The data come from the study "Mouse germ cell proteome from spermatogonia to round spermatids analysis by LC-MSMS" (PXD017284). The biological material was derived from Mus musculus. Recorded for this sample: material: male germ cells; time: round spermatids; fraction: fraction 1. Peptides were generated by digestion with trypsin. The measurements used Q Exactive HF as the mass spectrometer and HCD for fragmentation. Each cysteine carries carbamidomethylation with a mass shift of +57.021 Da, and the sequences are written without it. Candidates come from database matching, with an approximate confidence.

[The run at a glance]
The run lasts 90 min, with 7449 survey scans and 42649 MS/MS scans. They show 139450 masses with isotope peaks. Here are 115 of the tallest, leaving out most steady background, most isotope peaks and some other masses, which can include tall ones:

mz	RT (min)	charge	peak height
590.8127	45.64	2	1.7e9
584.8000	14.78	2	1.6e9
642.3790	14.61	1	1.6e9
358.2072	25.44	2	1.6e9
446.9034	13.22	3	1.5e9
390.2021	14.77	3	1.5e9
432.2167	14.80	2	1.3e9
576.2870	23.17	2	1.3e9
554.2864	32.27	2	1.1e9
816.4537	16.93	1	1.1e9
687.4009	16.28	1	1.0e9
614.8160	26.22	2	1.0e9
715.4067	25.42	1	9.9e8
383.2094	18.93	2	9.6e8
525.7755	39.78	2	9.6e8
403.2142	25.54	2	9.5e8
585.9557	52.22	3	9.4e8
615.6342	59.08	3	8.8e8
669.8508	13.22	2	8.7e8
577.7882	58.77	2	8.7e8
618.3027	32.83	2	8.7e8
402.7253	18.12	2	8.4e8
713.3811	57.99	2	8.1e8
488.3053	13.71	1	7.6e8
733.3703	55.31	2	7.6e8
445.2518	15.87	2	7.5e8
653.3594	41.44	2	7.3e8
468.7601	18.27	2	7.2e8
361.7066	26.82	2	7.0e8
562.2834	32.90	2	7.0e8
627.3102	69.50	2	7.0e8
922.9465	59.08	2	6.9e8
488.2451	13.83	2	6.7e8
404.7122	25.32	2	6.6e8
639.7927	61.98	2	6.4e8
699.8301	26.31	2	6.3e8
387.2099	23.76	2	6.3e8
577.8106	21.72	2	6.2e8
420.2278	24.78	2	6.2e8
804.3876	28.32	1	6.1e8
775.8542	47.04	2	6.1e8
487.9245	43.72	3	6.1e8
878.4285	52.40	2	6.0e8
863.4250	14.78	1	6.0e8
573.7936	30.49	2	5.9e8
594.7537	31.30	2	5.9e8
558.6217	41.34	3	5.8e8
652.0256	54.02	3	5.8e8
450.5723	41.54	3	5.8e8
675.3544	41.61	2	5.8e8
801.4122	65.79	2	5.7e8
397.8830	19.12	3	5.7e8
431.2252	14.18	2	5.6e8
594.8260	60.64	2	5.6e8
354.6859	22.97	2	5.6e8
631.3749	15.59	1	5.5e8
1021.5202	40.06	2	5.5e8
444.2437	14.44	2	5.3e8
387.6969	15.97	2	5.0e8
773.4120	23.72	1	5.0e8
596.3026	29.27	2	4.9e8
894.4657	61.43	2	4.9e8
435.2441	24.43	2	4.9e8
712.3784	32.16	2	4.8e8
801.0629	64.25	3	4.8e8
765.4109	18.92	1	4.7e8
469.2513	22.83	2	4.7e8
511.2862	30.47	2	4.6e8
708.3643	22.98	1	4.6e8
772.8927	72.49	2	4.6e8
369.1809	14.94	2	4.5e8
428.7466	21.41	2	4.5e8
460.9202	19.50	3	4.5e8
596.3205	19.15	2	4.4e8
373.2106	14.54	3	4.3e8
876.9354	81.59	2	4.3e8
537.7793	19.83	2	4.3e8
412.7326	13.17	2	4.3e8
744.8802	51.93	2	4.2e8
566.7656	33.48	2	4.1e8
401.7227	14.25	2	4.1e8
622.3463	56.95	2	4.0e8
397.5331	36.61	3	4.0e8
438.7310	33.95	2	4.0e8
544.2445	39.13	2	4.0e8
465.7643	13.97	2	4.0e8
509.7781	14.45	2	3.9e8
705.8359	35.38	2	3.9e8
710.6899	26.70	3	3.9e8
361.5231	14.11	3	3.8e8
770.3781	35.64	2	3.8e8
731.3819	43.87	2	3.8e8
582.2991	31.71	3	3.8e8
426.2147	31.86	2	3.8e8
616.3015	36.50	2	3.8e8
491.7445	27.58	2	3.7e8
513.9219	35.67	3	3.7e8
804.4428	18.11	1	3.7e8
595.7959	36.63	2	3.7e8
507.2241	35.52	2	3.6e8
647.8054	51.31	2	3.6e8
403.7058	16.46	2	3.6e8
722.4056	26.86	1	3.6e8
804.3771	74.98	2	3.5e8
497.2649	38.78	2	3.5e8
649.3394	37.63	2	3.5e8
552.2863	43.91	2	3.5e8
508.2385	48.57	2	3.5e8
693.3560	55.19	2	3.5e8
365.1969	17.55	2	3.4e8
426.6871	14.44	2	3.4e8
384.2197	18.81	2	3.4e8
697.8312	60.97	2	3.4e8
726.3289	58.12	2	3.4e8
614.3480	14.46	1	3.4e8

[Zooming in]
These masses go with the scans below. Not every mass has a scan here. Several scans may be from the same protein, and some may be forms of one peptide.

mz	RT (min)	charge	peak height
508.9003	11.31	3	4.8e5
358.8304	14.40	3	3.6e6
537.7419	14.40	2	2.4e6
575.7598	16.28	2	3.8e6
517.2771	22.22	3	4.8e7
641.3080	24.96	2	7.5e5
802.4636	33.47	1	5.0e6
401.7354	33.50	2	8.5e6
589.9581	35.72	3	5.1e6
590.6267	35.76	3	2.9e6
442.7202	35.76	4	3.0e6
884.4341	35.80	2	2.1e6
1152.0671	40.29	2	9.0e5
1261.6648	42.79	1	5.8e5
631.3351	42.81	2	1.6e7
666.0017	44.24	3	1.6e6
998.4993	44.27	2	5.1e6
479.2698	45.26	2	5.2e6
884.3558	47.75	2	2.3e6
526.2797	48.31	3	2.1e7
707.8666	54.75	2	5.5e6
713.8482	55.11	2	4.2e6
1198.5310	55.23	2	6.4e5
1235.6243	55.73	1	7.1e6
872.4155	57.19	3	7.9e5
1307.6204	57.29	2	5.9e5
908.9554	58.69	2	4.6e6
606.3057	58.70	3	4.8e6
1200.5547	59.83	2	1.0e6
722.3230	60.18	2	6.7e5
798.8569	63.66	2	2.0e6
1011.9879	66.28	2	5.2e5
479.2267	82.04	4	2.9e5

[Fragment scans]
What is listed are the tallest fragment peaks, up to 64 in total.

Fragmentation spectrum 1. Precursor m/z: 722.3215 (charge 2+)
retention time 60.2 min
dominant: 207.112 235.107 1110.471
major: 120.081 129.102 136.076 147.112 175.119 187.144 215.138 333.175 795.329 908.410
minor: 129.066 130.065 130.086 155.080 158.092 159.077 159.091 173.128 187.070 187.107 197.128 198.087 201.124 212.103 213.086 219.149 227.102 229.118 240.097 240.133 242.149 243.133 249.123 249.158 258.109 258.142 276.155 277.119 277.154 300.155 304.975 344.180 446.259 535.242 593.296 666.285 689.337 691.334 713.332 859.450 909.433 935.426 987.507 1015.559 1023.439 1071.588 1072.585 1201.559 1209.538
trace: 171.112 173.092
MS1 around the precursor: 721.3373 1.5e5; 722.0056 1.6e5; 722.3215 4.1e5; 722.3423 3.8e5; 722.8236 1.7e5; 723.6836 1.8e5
Leading candidate: SFVSDIEMSSGER - 99%
Protein: Telomere-associated protein RIF1 (Rif1, Q6PR54)
Matched peaks: {"120.08": "Imm-F", "158.09": "y_1-NH3", "159.08": "GE-CO internal", "175.12": "y_1", "187.07": "GE internal", "187.11": "VS internal", "201.12": "DI-CO internal", "207.11": "a_2", "215.14": "IE-CO internal", "229.12": "DI internal", "235.11": "b_2", "243.13": "IE internal", "535.24": "y_5", "666.29": "y_6", "795.33": "y_7", "908.41": "y_8", "1023.44": "y_9", "1110.47": "y_10", "1209.54": "y_11"}

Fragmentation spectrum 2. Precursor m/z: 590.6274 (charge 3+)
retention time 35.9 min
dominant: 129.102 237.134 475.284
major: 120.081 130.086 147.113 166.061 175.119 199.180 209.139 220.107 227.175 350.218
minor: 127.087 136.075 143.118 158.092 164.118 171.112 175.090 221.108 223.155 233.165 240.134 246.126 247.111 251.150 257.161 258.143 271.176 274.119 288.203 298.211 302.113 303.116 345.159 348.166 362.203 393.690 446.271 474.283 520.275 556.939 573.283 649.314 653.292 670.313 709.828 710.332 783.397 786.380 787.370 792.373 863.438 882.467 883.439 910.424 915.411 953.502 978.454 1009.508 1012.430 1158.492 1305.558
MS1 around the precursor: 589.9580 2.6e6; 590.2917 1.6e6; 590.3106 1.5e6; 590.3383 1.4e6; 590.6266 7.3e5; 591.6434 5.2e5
Leading candidate: VHLLFDQEHESASQK picked at isotope +2 - 99%
Protein: Rho GTPase-activating protein 29 (Arhgap29, Q8CGF1)
Matched peaks: {"120.08": "Imm-F", "129.10": "y_1-H2O", "130.09": "y_1-NH3", "147.11": "y_1", "209.14": "a_2", "237.13": "b_2", "257.16": "y_2-H2O", "258.14": "y_2-NH3", "350.22": "b_3", "362.20": "y_3", "393.69": "y_7²⁺", "520.28": "y_5", "556.94": "y_14³⁺", "649.31": "y_6", "653.29": "y_11²⁺", "709.83": "y_12²⁺", "710.33": "y_12²⁺ 13C", "786.38": "y_7", "915.41": "y_8", "1158.49": "y_10", "1305.56": "y_11"}

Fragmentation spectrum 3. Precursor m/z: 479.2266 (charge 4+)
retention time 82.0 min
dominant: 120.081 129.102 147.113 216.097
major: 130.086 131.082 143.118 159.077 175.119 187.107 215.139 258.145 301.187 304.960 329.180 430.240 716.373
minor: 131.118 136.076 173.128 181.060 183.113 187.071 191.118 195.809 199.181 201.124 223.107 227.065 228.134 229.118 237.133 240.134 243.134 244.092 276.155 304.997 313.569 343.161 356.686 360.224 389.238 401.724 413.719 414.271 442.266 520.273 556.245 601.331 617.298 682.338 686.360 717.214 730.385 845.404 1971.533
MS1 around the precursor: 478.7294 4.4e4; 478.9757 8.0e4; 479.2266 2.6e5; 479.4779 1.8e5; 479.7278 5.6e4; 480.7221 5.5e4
Leading candidate: unidentified

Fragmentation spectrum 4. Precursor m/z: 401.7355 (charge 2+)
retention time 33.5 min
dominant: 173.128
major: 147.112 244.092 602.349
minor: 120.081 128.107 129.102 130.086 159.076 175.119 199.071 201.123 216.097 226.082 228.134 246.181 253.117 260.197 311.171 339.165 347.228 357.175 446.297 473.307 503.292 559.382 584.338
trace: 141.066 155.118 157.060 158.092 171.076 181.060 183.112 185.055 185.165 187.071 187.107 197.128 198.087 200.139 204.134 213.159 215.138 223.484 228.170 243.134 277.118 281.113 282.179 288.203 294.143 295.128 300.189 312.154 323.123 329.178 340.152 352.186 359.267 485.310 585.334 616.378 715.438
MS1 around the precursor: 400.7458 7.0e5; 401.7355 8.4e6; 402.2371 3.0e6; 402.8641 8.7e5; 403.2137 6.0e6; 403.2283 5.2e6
Leading candidate: SLENIVK - 99%
Protein: Telomere-associated protein RIF1 (Rif1, Q6PR54)
Matched peaks: {"129.10": "y_1-H2O", "130.09": "y_1-NH3", "147.11": "y_1", "173.13": "a_2", "183.11": "b_2-H2O", "185.17": "IV-CO internal", "200.14": "NI-CO internal", "201.12": "b_2", "213.16": "IV internal", "215.14": "LE-CO internal", "216.10": "EN-CO internal", "226.08": "EN-H2O internal", "228.13": "NI internal", "228.17": "y_2-H2O", "243.13": "LE internal", "244.09": "EN internal", "246.18": "y_2", "312.15": "b_3-H2O", "339.17": "LEN-H2O internal", "357.18": "LEN internal", "359.27": "y_3", "473.31": "y_4", "584.34": "y_5-H2O", "602.35": "y_5", "715.44": "y_6"}

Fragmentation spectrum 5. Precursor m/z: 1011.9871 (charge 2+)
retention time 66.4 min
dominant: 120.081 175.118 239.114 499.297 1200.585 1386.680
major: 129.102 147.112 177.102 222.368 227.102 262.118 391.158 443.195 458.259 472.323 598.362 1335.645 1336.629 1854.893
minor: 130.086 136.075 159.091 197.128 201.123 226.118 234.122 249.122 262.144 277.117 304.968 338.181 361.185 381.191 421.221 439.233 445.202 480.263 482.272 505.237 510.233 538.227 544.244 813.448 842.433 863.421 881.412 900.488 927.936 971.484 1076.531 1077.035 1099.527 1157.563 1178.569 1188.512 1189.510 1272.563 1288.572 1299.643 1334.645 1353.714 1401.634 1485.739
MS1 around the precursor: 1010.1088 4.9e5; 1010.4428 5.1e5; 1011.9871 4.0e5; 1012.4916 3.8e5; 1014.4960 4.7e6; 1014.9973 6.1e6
Leading candidate: FENFVSVTQEEDVPQVR - 99%
Protein: Nuclear cap-binding protein subunit 1 (Ncbp1, Q3UYV9)
Matched peaks: {"120.08": "Imm-F", "175.12": "y_1", "197.13": "VP internal", "201.12": "VT internal", "226.12": "PQ internal", "234.12": "NF-CO internal", "249.12": "a_2", "262.12": "NF internal", "277.12": "b_2", "361.19": "NFV internal", "391.16": "b_3", "482.27": "y_4-NH3", "499.30": "y_4", "510.23": "a_4", "538.23": "b_4", "598.36": "y_5", "842.43": "y_7", "971.48": "y_8", "1099.53": "y_9", "1200.59": "y_10", "1299.64": "y_11", "1386.68": "y_12", "1485.74": "y_13"}

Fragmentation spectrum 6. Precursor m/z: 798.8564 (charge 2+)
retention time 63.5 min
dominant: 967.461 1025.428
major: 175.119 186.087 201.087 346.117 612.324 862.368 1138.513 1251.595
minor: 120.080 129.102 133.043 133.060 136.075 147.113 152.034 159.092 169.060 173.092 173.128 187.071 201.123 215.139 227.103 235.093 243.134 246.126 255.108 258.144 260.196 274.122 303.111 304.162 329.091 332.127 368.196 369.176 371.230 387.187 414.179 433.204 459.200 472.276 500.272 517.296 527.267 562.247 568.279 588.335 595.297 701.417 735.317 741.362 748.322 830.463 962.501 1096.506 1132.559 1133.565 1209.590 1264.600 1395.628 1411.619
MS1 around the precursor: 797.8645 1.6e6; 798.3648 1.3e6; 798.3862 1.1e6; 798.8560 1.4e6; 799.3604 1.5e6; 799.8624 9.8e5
Leading candidate: GQCLLYNWEEER - 99%
Protein: Sperm-associated antigen 8 (Spag8, Q3V0Q6)
Matched peaks: {"133.04": "Imm-C(cam)", "136.08": "Imm-Y", "159.09": "Imm-W", "169.06": "b_2-NH3", "175.12": "y_1", "186.09": "b_2", "304.16": "y_2", "329.09": "b_3-NH3", "346.12": "b_3", "433.20": "y_3", "459.20": "b_4", "562.25": "y_4", "748.32": "y_5", "862.37": "y_6", "1025.43": "y_7", "1138.51": "y_8", "1251.60": "y_9", "1411.62": "y_10"}

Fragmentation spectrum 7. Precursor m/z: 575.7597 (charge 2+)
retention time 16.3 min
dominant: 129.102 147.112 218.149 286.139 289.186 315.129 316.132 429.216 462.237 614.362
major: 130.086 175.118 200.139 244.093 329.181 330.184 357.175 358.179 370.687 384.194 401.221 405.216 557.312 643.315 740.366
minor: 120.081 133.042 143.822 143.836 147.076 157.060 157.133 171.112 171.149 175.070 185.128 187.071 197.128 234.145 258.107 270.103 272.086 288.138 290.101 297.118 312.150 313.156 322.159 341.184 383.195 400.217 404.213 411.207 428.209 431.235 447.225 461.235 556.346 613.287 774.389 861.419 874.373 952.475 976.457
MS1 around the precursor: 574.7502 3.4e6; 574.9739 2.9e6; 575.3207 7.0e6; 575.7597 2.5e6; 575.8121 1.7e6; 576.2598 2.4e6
Leading candidate: SSDSCPATAVR - 90%
Protein: Rho GTPase-activating protein 29 (Arhgap29, Q8CGF1)
Matched peaks: {"133.04": "Imm-C(cam)", "147.08": "a_2", "157.06": "b_2-H2O", "175.07": "b_2", "175.12": "y_1", "272.09": "b_3-H2O", "290.10": "b_3", "614.36": "y_6", "774.39": "y_7", "861.42": "y_8", "976.46": "y_9"}

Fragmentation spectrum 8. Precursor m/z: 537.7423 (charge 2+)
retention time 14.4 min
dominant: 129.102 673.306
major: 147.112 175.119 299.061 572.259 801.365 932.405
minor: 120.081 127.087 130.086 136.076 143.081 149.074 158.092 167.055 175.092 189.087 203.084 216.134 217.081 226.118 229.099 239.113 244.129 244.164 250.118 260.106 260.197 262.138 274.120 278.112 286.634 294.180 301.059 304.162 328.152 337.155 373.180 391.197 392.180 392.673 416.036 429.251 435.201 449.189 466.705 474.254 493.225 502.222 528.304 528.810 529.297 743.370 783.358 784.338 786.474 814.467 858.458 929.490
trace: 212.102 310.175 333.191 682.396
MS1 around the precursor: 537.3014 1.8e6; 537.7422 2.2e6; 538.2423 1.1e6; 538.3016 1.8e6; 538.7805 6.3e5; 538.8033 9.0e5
Leading candidate: AAMQTHMER - 99%
Protein: Probable inactive tRNA-specific adenosine deaminase-like protein 3 (Adat3, Q6PAT0)
Matched peaks: {"143.08": "b_2", "158.09": "y_1-NH3", "175.12": "y_1", "203.08": "AM internal", "239.11": "TH internal", "260.11": "MQ internal", "274.12": "b_3", "286.63": "y_4²⁺", "304.16": "y_2", "328.15": "y_5-H2O²⁺", "337.16": "y_5²⁺", "392.18": "y_6-H2O²⁺", "392.67": "y_6-NH3²⁺", "435.20": "y_3", "466.71": "y_7²⁺", "502.22": "y_8²⁺", "572.26": "y_4", "673.31": "y_5", "783.36": "y_6-H2O", "784.34": "y_6-NH3", "801.37": "y_6", "932.41": "y_7"}

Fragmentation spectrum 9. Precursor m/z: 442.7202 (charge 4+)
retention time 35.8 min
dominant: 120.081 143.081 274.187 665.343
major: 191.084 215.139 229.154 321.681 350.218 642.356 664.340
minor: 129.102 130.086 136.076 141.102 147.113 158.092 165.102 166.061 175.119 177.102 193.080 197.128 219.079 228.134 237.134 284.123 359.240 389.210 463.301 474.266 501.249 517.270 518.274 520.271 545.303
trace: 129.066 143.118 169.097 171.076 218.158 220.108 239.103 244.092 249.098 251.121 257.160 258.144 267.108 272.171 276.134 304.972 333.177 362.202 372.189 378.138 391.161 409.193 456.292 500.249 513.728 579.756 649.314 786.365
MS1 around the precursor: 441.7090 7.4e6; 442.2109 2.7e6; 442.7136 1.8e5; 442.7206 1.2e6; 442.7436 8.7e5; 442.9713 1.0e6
Leading candidate: VHLLFDQEHESASQK - 99%
Protein: Rho GTPase-activating protein 29 (Arhgap29, Q8CGF1)
Matched peaks: {"120.08": "Imm-F", "129.10": "y_1-H2O", "130.09": "y_1-NH3", "147.11": "y_1", "237.13": "b_2", "257.16": "y_2-H2O", "258.14": "y_2-NH3", "350.22": "b_3", "362.20": "y_3", "391.16": "FDQ internal", "463.30": "b_4", "513.73": "y_9-NH3²⁺", "520.27": "y_5", "579.76": "y_10²⁺", "649.31": "y_6", "786.37": "y_7"}

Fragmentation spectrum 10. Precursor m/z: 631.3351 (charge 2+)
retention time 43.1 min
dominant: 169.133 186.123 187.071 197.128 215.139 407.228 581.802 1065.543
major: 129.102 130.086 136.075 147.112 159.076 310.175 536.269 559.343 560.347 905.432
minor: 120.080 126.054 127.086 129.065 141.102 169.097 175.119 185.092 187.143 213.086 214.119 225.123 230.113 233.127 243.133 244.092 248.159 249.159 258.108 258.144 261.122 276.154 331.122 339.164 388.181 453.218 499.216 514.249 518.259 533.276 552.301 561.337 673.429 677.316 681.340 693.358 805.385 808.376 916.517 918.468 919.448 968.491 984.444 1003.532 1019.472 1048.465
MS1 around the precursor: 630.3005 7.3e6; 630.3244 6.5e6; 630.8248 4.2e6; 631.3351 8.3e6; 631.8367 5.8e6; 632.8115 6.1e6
Leading candidate: VPPSTVEYLEK - 99%
Protein: Mth938 domain-containing protein (Aamdc, Q8R0P4)
Matched peaks: {"129.10": "y_1-H2O", "130.09": "y_1-NH3", "136.08": "Imm-Y", "147.11": "y_1", "169.13": "a_2", "197.13": "b_2", "258.14": "y_2-H2O", "276.15": "y_2", "514.25": "PSTVE internal", "533.28": "y_9²⁺", "552.30": "y_4", "581.80": "y_10²⁺", "677.32": "PSTVEY internal", "681.34": "y_5", "968.49": "y_8", "1065.54": "y_9"}

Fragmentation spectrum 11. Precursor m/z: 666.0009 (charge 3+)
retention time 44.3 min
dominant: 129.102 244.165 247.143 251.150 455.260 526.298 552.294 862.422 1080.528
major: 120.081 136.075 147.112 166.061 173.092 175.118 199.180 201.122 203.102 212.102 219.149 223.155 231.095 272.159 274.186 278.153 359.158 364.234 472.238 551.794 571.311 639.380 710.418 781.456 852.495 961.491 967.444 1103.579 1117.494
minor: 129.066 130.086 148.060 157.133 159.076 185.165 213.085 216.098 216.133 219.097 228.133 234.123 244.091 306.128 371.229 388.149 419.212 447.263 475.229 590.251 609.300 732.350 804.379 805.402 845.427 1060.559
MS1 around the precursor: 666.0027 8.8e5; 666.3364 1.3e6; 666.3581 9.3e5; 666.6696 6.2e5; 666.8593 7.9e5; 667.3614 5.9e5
Leading candidate: TEQIVNEDSQAAALAPNPK - 99%
Protein: Telomere-associated protein RIF1 (Rif1, Q6PR54)
Matched peaks: {"129.10": "y_1-H2O", "130.09": "y_1-NH3", "147.11": "y_1", "203.10": "a_2", "213.09": "b_2-H2O", "228.13": "y_4²⁺", "231.10": "b_2", "244.17": "y_2", "359.16": "b_3", "455.26": "y_4", "472.24": "b_4", "526.30": "y_5", "571.31": "b_5", "639.38": "y_6", "710.42": "y_7", "781.46": "y_8", "852.50": "y_9"}

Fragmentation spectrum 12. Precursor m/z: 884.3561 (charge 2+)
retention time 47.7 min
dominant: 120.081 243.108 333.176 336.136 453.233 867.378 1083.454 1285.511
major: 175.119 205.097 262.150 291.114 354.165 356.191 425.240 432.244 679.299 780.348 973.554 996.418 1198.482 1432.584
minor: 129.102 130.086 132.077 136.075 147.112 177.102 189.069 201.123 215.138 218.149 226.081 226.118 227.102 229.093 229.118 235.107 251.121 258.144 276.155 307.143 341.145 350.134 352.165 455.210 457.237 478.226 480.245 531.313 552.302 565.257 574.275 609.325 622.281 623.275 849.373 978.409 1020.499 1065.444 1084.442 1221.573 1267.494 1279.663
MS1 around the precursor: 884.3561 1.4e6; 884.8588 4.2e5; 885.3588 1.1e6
Leading candidate: FGMFSDSESTGGSSESR - 99%
Protein: Rho GTPase-activating protein 29 (Arhgap29, Q8CGF1)
Matched peaks: {"120.08": "Imm-F", "175.12": "y_1", "177.10": "a_2", "189.07": "GM internal", "205.10": "b_2", "235.11": "FS internal", "262.15": "y_2", "336.14": "b_3", "350.13": "FSD internal", "478.23": "y_4", "565.26": "y_5", "622.28": "y_6", "679.30": "y_7", "780.35": "y_8", "849.37": "y_9-H2O", "867.38": "y_9", "978.41": "y_10-H2O", "996.42": "y_10", "1065.44": "y_11-H2O", "1083.45": "y_11", "1198.48": "y_12", "1267.49": "y_13-H2O", "1285.51": "y_13", "1432.58": "y_14"}

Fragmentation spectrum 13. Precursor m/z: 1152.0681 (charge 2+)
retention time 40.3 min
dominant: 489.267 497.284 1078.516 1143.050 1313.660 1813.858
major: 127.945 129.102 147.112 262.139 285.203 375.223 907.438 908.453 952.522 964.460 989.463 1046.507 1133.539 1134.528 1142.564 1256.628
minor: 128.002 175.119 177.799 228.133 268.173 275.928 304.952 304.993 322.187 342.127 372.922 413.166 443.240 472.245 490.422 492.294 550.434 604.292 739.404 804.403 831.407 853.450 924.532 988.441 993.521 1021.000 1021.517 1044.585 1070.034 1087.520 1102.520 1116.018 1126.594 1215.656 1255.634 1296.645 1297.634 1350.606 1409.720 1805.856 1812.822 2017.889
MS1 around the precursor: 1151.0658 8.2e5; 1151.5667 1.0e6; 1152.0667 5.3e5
Leading candidate: RKPDLENVSSEGGGGTLDNLDK picked at isotope +2 - 90% or RKPDLEN(+0.98)VSSEGGGGTLDNLDK picked at isotope +1 - 5%
Protein: Telomere-associated protein RIF1 (Rif1, Q6PR54)
Matched peaks for the first candidate: {"129.10": "y_1-H2O", "147.11": "y_1", "262.14": "y_2", "268.17": "b_2-NH3", "285.20": "b_2", "375.22": "y_3", "472.25": "y_4-NH3", "489.27": "y_4", "497.28": "b_4", "604.29": "y_5", "739.40": "b_6", "853.45": "b_7", "952.52": "b_8", "1046.51": "y_11", "1126.59": "b_10", "1142.56": "precursor-NH3²⁺", "1255.63": "b_11", "1256.63": "b_11 13C"}

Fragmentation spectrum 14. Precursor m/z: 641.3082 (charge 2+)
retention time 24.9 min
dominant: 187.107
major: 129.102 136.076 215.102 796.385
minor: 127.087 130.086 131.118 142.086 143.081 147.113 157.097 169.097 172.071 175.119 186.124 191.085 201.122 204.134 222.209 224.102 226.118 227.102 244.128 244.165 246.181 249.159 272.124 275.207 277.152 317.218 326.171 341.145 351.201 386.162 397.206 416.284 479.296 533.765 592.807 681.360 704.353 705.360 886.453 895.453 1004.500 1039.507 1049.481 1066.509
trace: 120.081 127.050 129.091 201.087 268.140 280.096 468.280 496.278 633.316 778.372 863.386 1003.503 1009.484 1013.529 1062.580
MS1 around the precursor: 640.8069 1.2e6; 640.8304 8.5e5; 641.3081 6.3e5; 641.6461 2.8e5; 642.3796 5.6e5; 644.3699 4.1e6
Leading candidate: DVGNVDSDKFGK picked at isotope +1 - 99%
Protein: Rho GTPase-activating protein 29 (Arhgap29, Q8CGF1)
Matched peaks: {"120.08": "Imm-F", "129.10": "y_1-H2O", "130.09": "y_1-NH3", "147.11": "y_1", "157.10": "VG internal", "172.07": "GN internal", "186.12": "y_2-H2O", "187.11": "a_2", "204.13": "y_2", "215.10": "b_2", "244.13": "a_3", "272.12": "b_3", "351.20": "y_3", "386.16": "b_4", "479.30": "y_4", "533.77": "y_10²⁺", "681.36": "y_6", "778.37": "y_7-H2O", "796.39": "y_7", "895.45": "y_8", "1009.48": "y_9", "1049.48": "y_10-NH3", "1066.51": "y_10"}

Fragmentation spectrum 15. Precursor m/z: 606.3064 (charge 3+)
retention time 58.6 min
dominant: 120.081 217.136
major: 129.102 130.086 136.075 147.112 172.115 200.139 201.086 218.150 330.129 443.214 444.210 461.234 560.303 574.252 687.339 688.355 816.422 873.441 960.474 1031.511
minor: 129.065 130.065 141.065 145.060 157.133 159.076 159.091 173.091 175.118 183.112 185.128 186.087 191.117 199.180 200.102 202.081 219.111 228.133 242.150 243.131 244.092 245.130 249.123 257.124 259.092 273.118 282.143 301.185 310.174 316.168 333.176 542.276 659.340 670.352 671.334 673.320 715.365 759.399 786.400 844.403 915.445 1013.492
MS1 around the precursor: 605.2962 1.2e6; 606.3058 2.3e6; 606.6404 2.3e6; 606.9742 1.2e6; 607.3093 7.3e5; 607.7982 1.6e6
Leading candidate: MIAEELVASGGAQVQDAK - 99%
Protein: Leucine-rich repeat and WD repeat-containing protein 1 (LRWD1, Q8BUI3)
Matched peaks: {"129.07": "GA internal", "129.10": "y_1-H2O", "130.09": "y_1-NH3", "141.07": "AS-H2O internal", "145.06": "SG internal", "147.11": "y_1", "157.13": "IA-CO internal", "159.08": "AS internal", "173.09": "AE-CO internal", "185.13": "IA internal", "186.09": "GGA internal", "200.10": "AQ internal", "200.14": "y_2-H2O", "201.09": "AE internal", "202.08": "SGG internal", "217.14": "a_2", "218.15": "y_2", "228.13": "QV internal", "243.13": "EL internal", "244.09": "QD internal", "245.13": "b_2", "257.12": "GAQ internal", "259.09": "EE internal", "273.12": "ASGG internal", "316.17": "b_3", "330.13": "AEE internal", "333.18": "y_3", "443.21": "IAEE internal", "444.21": "y_4-NH3", "461.23": "y_4", "560.30": "y_5", "574.25": "b_5", "659.34": "a_6", "670.35": "y_6-H2O", "671.33": "y_6-NH3", "687.34": "b_6", "688.36": "y_6", "759.40": "y_7", "786.40": "b_7", "816.42": "y_8", "873.44": "y_9", "960.47": "y_10", "1013.49": "y_11-H2O", "1031.51": "y_11"}

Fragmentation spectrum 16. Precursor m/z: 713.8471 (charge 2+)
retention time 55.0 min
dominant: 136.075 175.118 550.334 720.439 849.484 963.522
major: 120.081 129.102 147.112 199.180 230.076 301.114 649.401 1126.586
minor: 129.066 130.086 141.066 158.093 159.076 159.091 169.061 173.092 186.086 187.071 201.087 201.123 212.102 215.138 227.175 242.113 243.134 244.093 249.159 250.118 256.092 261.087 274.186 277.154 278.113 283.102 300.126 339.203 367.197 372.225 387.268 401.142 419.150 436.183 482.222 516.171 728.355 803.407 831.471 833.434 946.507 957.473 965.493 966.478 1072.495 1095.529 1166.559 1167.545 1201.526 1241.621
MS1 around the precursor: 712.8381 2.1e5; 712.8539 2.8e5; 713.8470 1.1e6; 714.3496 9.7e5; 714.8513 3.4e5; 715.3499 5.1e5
Leading candidate: ANN(+0.98)YNEAVYLVR - 90% or AN(+0.98)NYNEAVYLVR - 5%
Protein: Nuclear cap-binding protein subunit 1 (Ncbp1, Q3UYV9)
Matched peaks for the first candidate: {"136.08": "Imm-Y", "158.09": "a_2", "169.06": "b_2-NH3", "173.09": "EA-CO internal", "175.12": "y_1", "186.09": "b_2", "201.09": "EA internal", "230.08": "NN(+0.98) internal", "244.09": "NE internal", "249.16": "YL-CO internal", "250.12": "YN-CO internal", "274.19": "y_2", "277.15": "YL internal", "278.11": "YN internal", "283.10": "b_3-H2O", "301.11": "b_3", "387.27": "y_3", "550.33": "y_4", "649.40": "y_5", "720.44": "y_6", "831.47": "y_7-H2O", "849.48": "y_7", "963.52": "y_8", "1126.59": "y_9", "1241.62": "y_10"}

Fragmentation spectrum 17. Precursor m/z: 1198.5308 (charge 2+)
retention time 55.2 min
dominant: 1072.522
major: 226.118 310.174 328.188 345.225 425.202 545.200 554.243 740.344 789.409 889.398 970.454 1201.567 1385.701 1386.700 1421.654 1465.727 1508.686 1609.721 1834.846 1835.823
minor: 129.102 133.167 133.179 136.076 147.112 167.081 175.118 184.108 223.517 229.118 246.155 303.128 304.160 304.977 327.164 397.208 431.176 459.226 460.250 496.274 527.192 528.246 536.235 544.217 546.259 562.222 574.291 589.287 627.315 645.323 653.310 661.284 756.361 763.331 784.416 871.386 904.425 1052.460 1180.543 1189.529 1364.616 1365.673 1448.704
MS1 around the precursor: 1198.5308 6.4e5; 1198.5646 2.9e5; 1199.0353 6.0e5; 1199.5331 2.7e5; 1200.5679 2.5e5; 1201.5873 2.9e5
Leading candidate: QMTNSPQTSGYEPADSLEDVAR - 99%
Protein: Rho GTPase-activating protein 29 (Arhgap29, Q8CGF1)
Matched peaks: {"136.08": "Imm-Y", "175.12": "y_1", "246.16": "y_2", "303.13": "TNS internal", "327.16": "PQT internal", "345.23": "y_3", "460.25": "y_4", "544.22": "b_5-H2O", "545.20": "b_5-NH3", "562.22": "b_5", "589.29": "y_5", "789.41": "y_7", "904.43": "y_8", "1072.52": "y_10", "1189.53": "precursor-H2O²⁺", "1201.57": "y_11", "1364.62": "y_12", "1421.65": "y_13", "1508.69": "y_14", "1609.72": "y_15", "1834.85": "y_17"}

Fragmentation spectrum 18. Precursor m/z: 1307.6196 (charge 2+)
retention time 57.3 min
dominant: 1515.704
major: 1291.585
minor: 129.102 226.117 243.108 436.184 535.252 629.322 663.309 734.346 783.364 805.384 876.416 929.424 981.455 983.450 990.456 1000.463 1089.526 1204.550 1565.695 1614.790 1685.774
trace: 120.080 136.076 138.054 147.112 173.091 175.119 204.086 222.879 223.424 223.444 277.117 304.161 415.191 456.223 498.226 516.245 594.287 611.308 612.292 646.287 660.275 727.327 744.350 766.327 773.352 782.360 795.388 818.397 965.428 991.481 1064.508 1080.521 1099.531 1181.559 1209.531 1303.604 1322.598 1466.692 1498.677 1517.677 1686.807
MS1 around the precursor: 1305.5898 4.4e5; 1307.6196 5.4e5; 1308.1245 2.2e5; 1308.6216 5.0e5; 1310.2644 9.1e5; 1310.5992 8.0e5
Leading candidate: TANQTLDGQAVPDVDVNAAAQVCEK - 99%
Protein: Telomere-associated protein RIF1 (Rif1, Q6PR54)
Matched peaks: {"129.10": "y_1-H2O", "147.11": "y_1", "173.09": "b_2", "243.11": "NQ internal", "415.19": "b_4", "436.18": "y_3", "498.23": "b_5-H2O", "535.25": "y_4", "611.31": "b_6-H2O", "612.29": "b_6-NH3", "629.32": "b_6", "646.29": "y_5-NH3", "663.31": "y_5", "727.33": "b_7-NH3", "734.35": "y_6", "744.35": "b_7", "783.36": "b_8-H2O", "805.38": "y_7", "876.42": "y_8", "929.42": "b_9", "990.46": "y_9", "1000.46": "b_10", "1089.53": "y_10", "1099.53": "b_11", "1204.55": "y_11", "1498.68": "y_14-NH3", "1515.70": "y_14"}

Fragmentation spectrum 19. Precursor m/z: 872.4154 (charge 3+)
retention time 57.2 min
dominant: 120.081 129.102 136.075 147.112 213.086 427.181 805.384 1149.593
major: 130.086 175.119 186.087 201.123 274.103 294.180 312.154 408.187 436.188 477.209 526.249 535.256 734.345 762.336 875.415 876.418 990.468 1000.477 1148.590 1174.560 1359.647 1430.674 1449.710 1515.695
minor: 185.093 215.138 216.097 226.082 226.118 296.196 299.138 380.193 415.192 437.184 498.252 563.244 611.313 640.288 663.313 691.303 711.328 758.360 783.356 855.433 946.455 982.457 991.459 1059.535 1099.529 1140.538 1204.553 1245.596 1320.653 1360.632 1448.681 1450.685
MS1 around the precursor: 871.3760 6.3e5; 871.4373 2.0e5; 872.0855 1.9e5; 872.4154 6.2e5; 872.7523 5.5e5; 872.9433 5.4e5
Leading candidate: TANQTLDGQAVPDVDVNAAAQVCEK picked at isotope +1 - 99%
Protein: Telomere-associated protein RIF1 (Rif1, Q6PR54)
Matched peaks: {"129.10": "y_1-H2O", "130.09": "y_1-NH3", "147.11": "y_1", "312.15": "VPD internal", "415.19": "b_4", "427.18": "PDVD internal", "436.19": "y_3", "526.25": "PDVDV internal", "535.26": "y_4", "611.31": "b_6-H2O", "640.29": "PDVDVN internal", "663.31": "y_5", "734.35": "y_6", "758.36": "y_14²⁺", "783.36": "b_8-H2O", "805.38": "y_7", "876.42": "y_8", "982.46": "b_10-H2O", "990.47": "y_9", "1000.48": "b_10", "1099.53": "b_11", "1204.55": "y_11", "1515.70": "y_14"}

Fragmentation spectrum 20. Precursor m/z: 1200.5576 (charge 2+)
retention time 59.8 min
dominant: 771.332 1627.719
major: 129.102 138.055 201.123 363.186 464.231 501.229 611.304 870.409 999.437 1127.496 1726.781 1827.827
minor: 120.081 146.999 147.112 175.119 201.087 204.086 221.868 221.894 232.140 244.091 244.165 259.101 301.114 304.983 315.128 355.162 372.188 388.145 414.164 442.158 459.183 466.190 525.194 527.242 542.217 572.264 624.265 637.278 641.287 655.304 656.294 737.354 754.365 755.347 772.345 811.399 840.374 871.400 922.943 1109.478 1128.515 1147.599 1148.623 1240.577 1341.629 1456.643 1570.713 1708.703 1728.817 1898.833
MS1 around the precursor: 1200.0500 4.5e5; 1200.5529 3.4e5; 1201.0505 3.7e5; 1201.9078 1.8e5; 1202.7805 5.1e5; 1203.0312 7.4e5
Leading candidate: LSGNEATVGNDTLQEVCFTSEK picked at isotope +1 - 99%
Protein: Telomere-associated protein RIF1 (Rif1, Q6PR54)
Matched peaks: {"120.08": "Imm-F", "129.10": "y_1-H2O", "147.11": "y_1", "201.09": "EA internal", "201.12": "b_2", "244.09": "NE internal", "259.10": "SGN internal", "301.11": "GNE internal", "315.13": "NEA internal", "355.16": "b_4-NH3", "363.19": "y_3", "372.19": "b_4", "388.15": "SGNE internal", "464.23": "y_4", "501.23": "b_5", "572.26": "b_6", "611.30": "y_5", "655.30": "b_7-H2O", "656.29": "b_7-NH3", "754.37": "b_8-H2O", "755.35": "b_8-NH3", "771.33": "y_6", "811.40": "b_9-H2O", "870.41": "y_7", "999.44": "y_8", "1109.48": "y_9-H2O", "1127.50": "y_9", "1240.58": "y_10", "1341.63": "y_11", "1456.64": "y_12", "1570.71": "y_13", "1627.72": "y_14", "1726.78": "y_15", "1827.83": "y_16"}

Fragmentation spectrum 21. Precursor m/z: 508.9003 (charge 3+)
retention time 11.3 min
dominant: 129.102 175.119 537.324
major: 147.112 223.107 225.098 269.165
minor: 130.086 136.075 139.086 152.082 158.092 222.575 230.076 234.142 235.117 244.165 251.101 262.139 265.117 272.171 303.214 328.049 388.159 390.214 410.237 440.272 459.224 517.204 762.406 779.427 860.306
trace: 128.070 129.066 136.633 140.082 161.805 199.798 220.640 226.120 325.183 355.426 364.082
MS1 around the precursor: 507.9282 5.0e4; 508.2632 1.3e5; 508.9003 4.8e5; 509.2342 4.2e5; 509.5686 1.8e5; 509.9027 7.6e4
Leading candidate: HSYENDGGQPHKR - 99%
Protein: Nuclear cap-binding protein subunit 1 (Ncbp1, Q3UYV9)
Matched peaks: {"136.08": "Imm-Y", "158.09": "y_1-NH3", "175.12": "y_1", "220.64": "y_3²⁺", "223.11": "SY-CO internal", "225.10": "b_2", "226.12": "QP internal", "230.08": "ND internal", "235.12": "PH internal", "251.10": "SY internal", "269.17": "y_4²⁺", "303.21": "y_2", "388.16": "b_3", "390.21": "y_7²⁺", "440.27": "y_3", "517.20": "b_4", "537.32": "y_4", "762.41": "y_7-NH3", "779.43": "y_7"}

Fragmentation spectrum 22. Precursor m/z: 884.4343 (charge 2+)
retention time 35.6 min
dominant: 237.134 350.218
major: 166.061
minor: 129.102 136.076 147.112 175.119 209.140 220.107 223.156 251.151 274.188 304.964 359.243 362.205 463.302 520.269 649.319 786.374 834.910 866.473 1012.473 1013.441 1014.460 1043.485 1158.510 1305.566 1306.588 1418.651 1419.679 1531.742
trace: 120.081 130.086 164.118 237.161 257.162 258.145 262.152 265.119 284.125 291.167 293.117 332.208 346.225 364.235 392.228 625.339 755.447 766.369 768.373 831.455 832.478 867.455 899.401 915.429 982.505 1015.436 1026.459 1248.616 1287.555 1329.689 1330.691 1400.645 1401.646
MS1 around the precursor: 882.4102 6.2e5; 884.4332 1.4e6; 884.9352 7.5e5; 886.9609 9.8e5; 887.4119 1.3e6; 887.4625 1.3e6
The same neutral mass as scan 9, in a different charge state and at about the same time. The peaks in common include scan 9's b_2, b_3, b_4, y_1, y_3, y_5, y_6 and y_7.
Leading candidate: VHLLFDQEHESASQK - 99%
Protein: Rho GTPase-activating protein 29 (Arhgap29, Q8CGF1)
Matched peaks: {"120.08": "Imm-F", "129.10": "y_1-H2O", "130.09": "y_1-NH3", "147.11": "y_1", "209.14": "a_2", "223.16": "HL-CO internal", "237.13": "b_2", "251.15": "HL internal", "257.16": "y_2-H2O", "258.15": "y_2-NH3", "332.21": "b_3-H2O", "350.22": "b_3", "362.21": "y_3", "364.24": "HLL internal", "463.30": "b_4", "520.27": "y_5", "649.32": "y_6", "766.37": "y_13²⁺", "768.37": "y_7-H2O", "786.37": "y_7", "834.91": "y_14²⁺", "915.43": "y_8", "982.51": "b_8", "1026.46": "y_9-NH3", "1043.49": "y_9", "1158.51": "y_10", "1248.62": "b_10", "1287.56": "y_11-H2O", "1305.57": "y_11", "1400.65": "y_12-H2O", "1401.65": "y_12-NH3", "1418.65": "y_12", "1531.74": "y_13"}

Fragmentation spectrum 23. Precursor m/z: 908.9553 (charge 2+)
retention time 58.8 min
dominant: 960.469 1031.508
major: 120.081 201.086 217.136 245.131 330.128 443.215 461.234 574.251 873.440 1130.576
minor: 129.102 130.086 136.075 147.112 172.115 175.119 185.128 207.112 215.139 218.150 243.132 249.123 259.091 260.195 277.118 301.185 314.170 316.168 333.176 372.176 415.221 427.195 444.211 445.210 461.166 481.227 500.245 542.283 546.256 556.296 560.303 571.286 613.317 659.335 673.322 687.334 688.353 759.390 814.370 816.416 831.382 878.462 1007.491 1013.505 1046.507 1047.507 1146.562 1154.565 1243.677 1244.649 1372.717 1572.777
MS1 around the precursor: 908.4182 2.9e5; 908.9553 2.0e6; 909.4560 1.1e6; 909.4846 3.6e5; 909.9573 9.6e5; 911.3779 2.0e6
Same neutral mass as scan 15, in a different charge state and at about the same time. Recurring here: that scan's y_4, y_5, y_6, y_7, y_8, y_9, y_10 and y_11.
Leading candidate: MIAEELVASGGAQVQDAK - 99%
Protein: Leucine-rich repeat and WD repeat-containing protein 1 (LRWD1, Q8BUI3)
Matched peaks: {"129.10": "y_1-H2O", "130.09": "y_1-NH3", "147.11": "y_1", "185.13": "IA internal", "201.09": "AE internal", "215.14": "EL-CO internal", "217.14": "a_2", "218.15": "y_2", "243.13": "EL internal", "245.13": "b_2", "259.09": "EE internal", "314.17": "IAE internal", "316.17": "b_3", "330.13": "AEE internal", "333.18": "y_3", "372.18": "EEL internal", "427.20": "b_4-H2O", "443.22": "IAEE internal", "444.21": "y_4-NH3", "445.21": "b_4", "461.23": "y_4", "546.26": "a_5", "560.30": "y_5", "574.25": "b_5", "687.33": "b_6", "688.35": "y_6", "759.39": "y_7", "816.42": "y_8", "873.44": "y_9", "960.47": "y_10", "1013.51": "y_11-H2O", "1031.51": "y_11", "1130.58": "y_12", "1572.78": "y_16"}

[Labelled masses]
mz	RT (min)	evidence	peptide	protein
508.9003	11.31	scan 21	HSYENDGGQPHKR	Ncbp1
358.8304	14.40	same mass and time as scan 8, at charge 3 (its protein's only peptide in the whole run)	AAMQTHMER	Adat3 (rests on one peptide)
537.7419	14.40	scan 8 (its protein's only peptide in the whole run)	AAMQTHMER	Adat3 (rests on one peptide)
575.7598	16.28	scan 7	SSDSCPATAVR	Arhgap29
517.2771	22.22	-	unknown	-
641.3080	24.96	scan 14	DVGNVDSDKFGK picked at isotope +1	Arhgap29
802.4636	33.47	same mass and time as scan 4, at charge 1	SLENIVK	Rif1
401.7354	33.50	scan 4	SLENIVK	Rif1
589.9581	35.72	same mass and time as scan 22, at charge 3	VHLLFDQEHESASQK	Arhgap29
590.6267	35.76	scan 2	VHLLFDQEHESASQK picked at isotope +2	Arhgap29
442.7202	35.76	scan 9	VHLLFDQEHESASQK	Arhgap29
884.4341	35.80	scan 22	VHLLFDQEHESASQK	Arhgap29
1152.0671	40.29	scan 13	RKPDLENVSSEGGGGTLDNLDK picked at isotope +2	Rif1
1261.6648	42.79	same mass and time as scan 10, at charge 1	VPPSTVEYLEK	Aamdc
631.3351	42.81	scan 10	VPPSTVEYLEK	Aamdc
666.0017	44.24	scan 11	TEQIVNEDSQAAALAPNPK	Rif1
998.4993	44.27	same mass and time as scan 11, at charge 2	TEQIVNEDSQAAALAPNPK	Rif1
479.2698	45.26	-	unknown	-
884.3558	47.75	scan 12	FGMFSDSESTGGSSESR	Arhgap29
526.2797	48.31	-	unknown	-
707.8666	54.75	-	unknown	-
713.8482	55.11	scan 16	ANN(+0.98)YNEAVYLVR (site uncertain)	Ncbp1
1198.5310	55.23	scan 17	QMTNSPQTSGYEPADSLEDVAR	Arhgap29
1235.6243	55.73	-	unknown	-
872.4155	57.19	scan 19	TANQTLDGQAVPDVDVNAAAQVCEK picked at isotope +1	Rif1
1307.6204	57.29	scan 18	TANQTLDGQAVPDVDVNAAAQVCEK	Rif1
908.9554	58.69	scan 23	MIAEELVASGGAQVQDAK	LRWD1
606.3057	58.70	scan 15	MIAEELVASGGAQVQDAK	LRWD1
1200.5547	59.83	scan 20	LSGNEATVGNDTLQEVCFTSEK picked at isotope +1	Rif1
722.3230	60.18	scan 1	SFVSDIEMSSGER	Rif1
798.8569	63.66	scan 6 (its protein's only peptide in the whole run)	GQCLLYNWEEER	Spag8 (rests on one peptide)
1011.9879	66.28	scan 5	FENFVSVTQEEDVPQVR	Ncbp1
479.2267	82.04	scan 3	unknown	-

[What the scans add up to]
- Scans 1, 4, 11, 13, 18, 19 and 20: 6 peptides of Telomere-associated protein RIF1 (Rif1, Q6PR54). These scans cover residues 529-535, 1379-1397, 1489-1510, 1583-1607, 2017-2029 and 2049-2070 of its 2419 residues.
- Scans 2, 7, 9, 12, 14, 17 and 22: 5 peptides of Rho GTPase-activating protein 29 (Arhgap29, Q8CGF1). These scans cover residues 486-507, 537-553, 979-993, 1048-1059 and 1148-1158 of its 1266 residues.
- Scans 5, 16 and 21: 3 peptides of Nuclear cap-binding protein subunit 1 (Ncbp1, Q3UYV9). These scans cover residues 6-18, 118-129 and 149-165 of its 790 residues.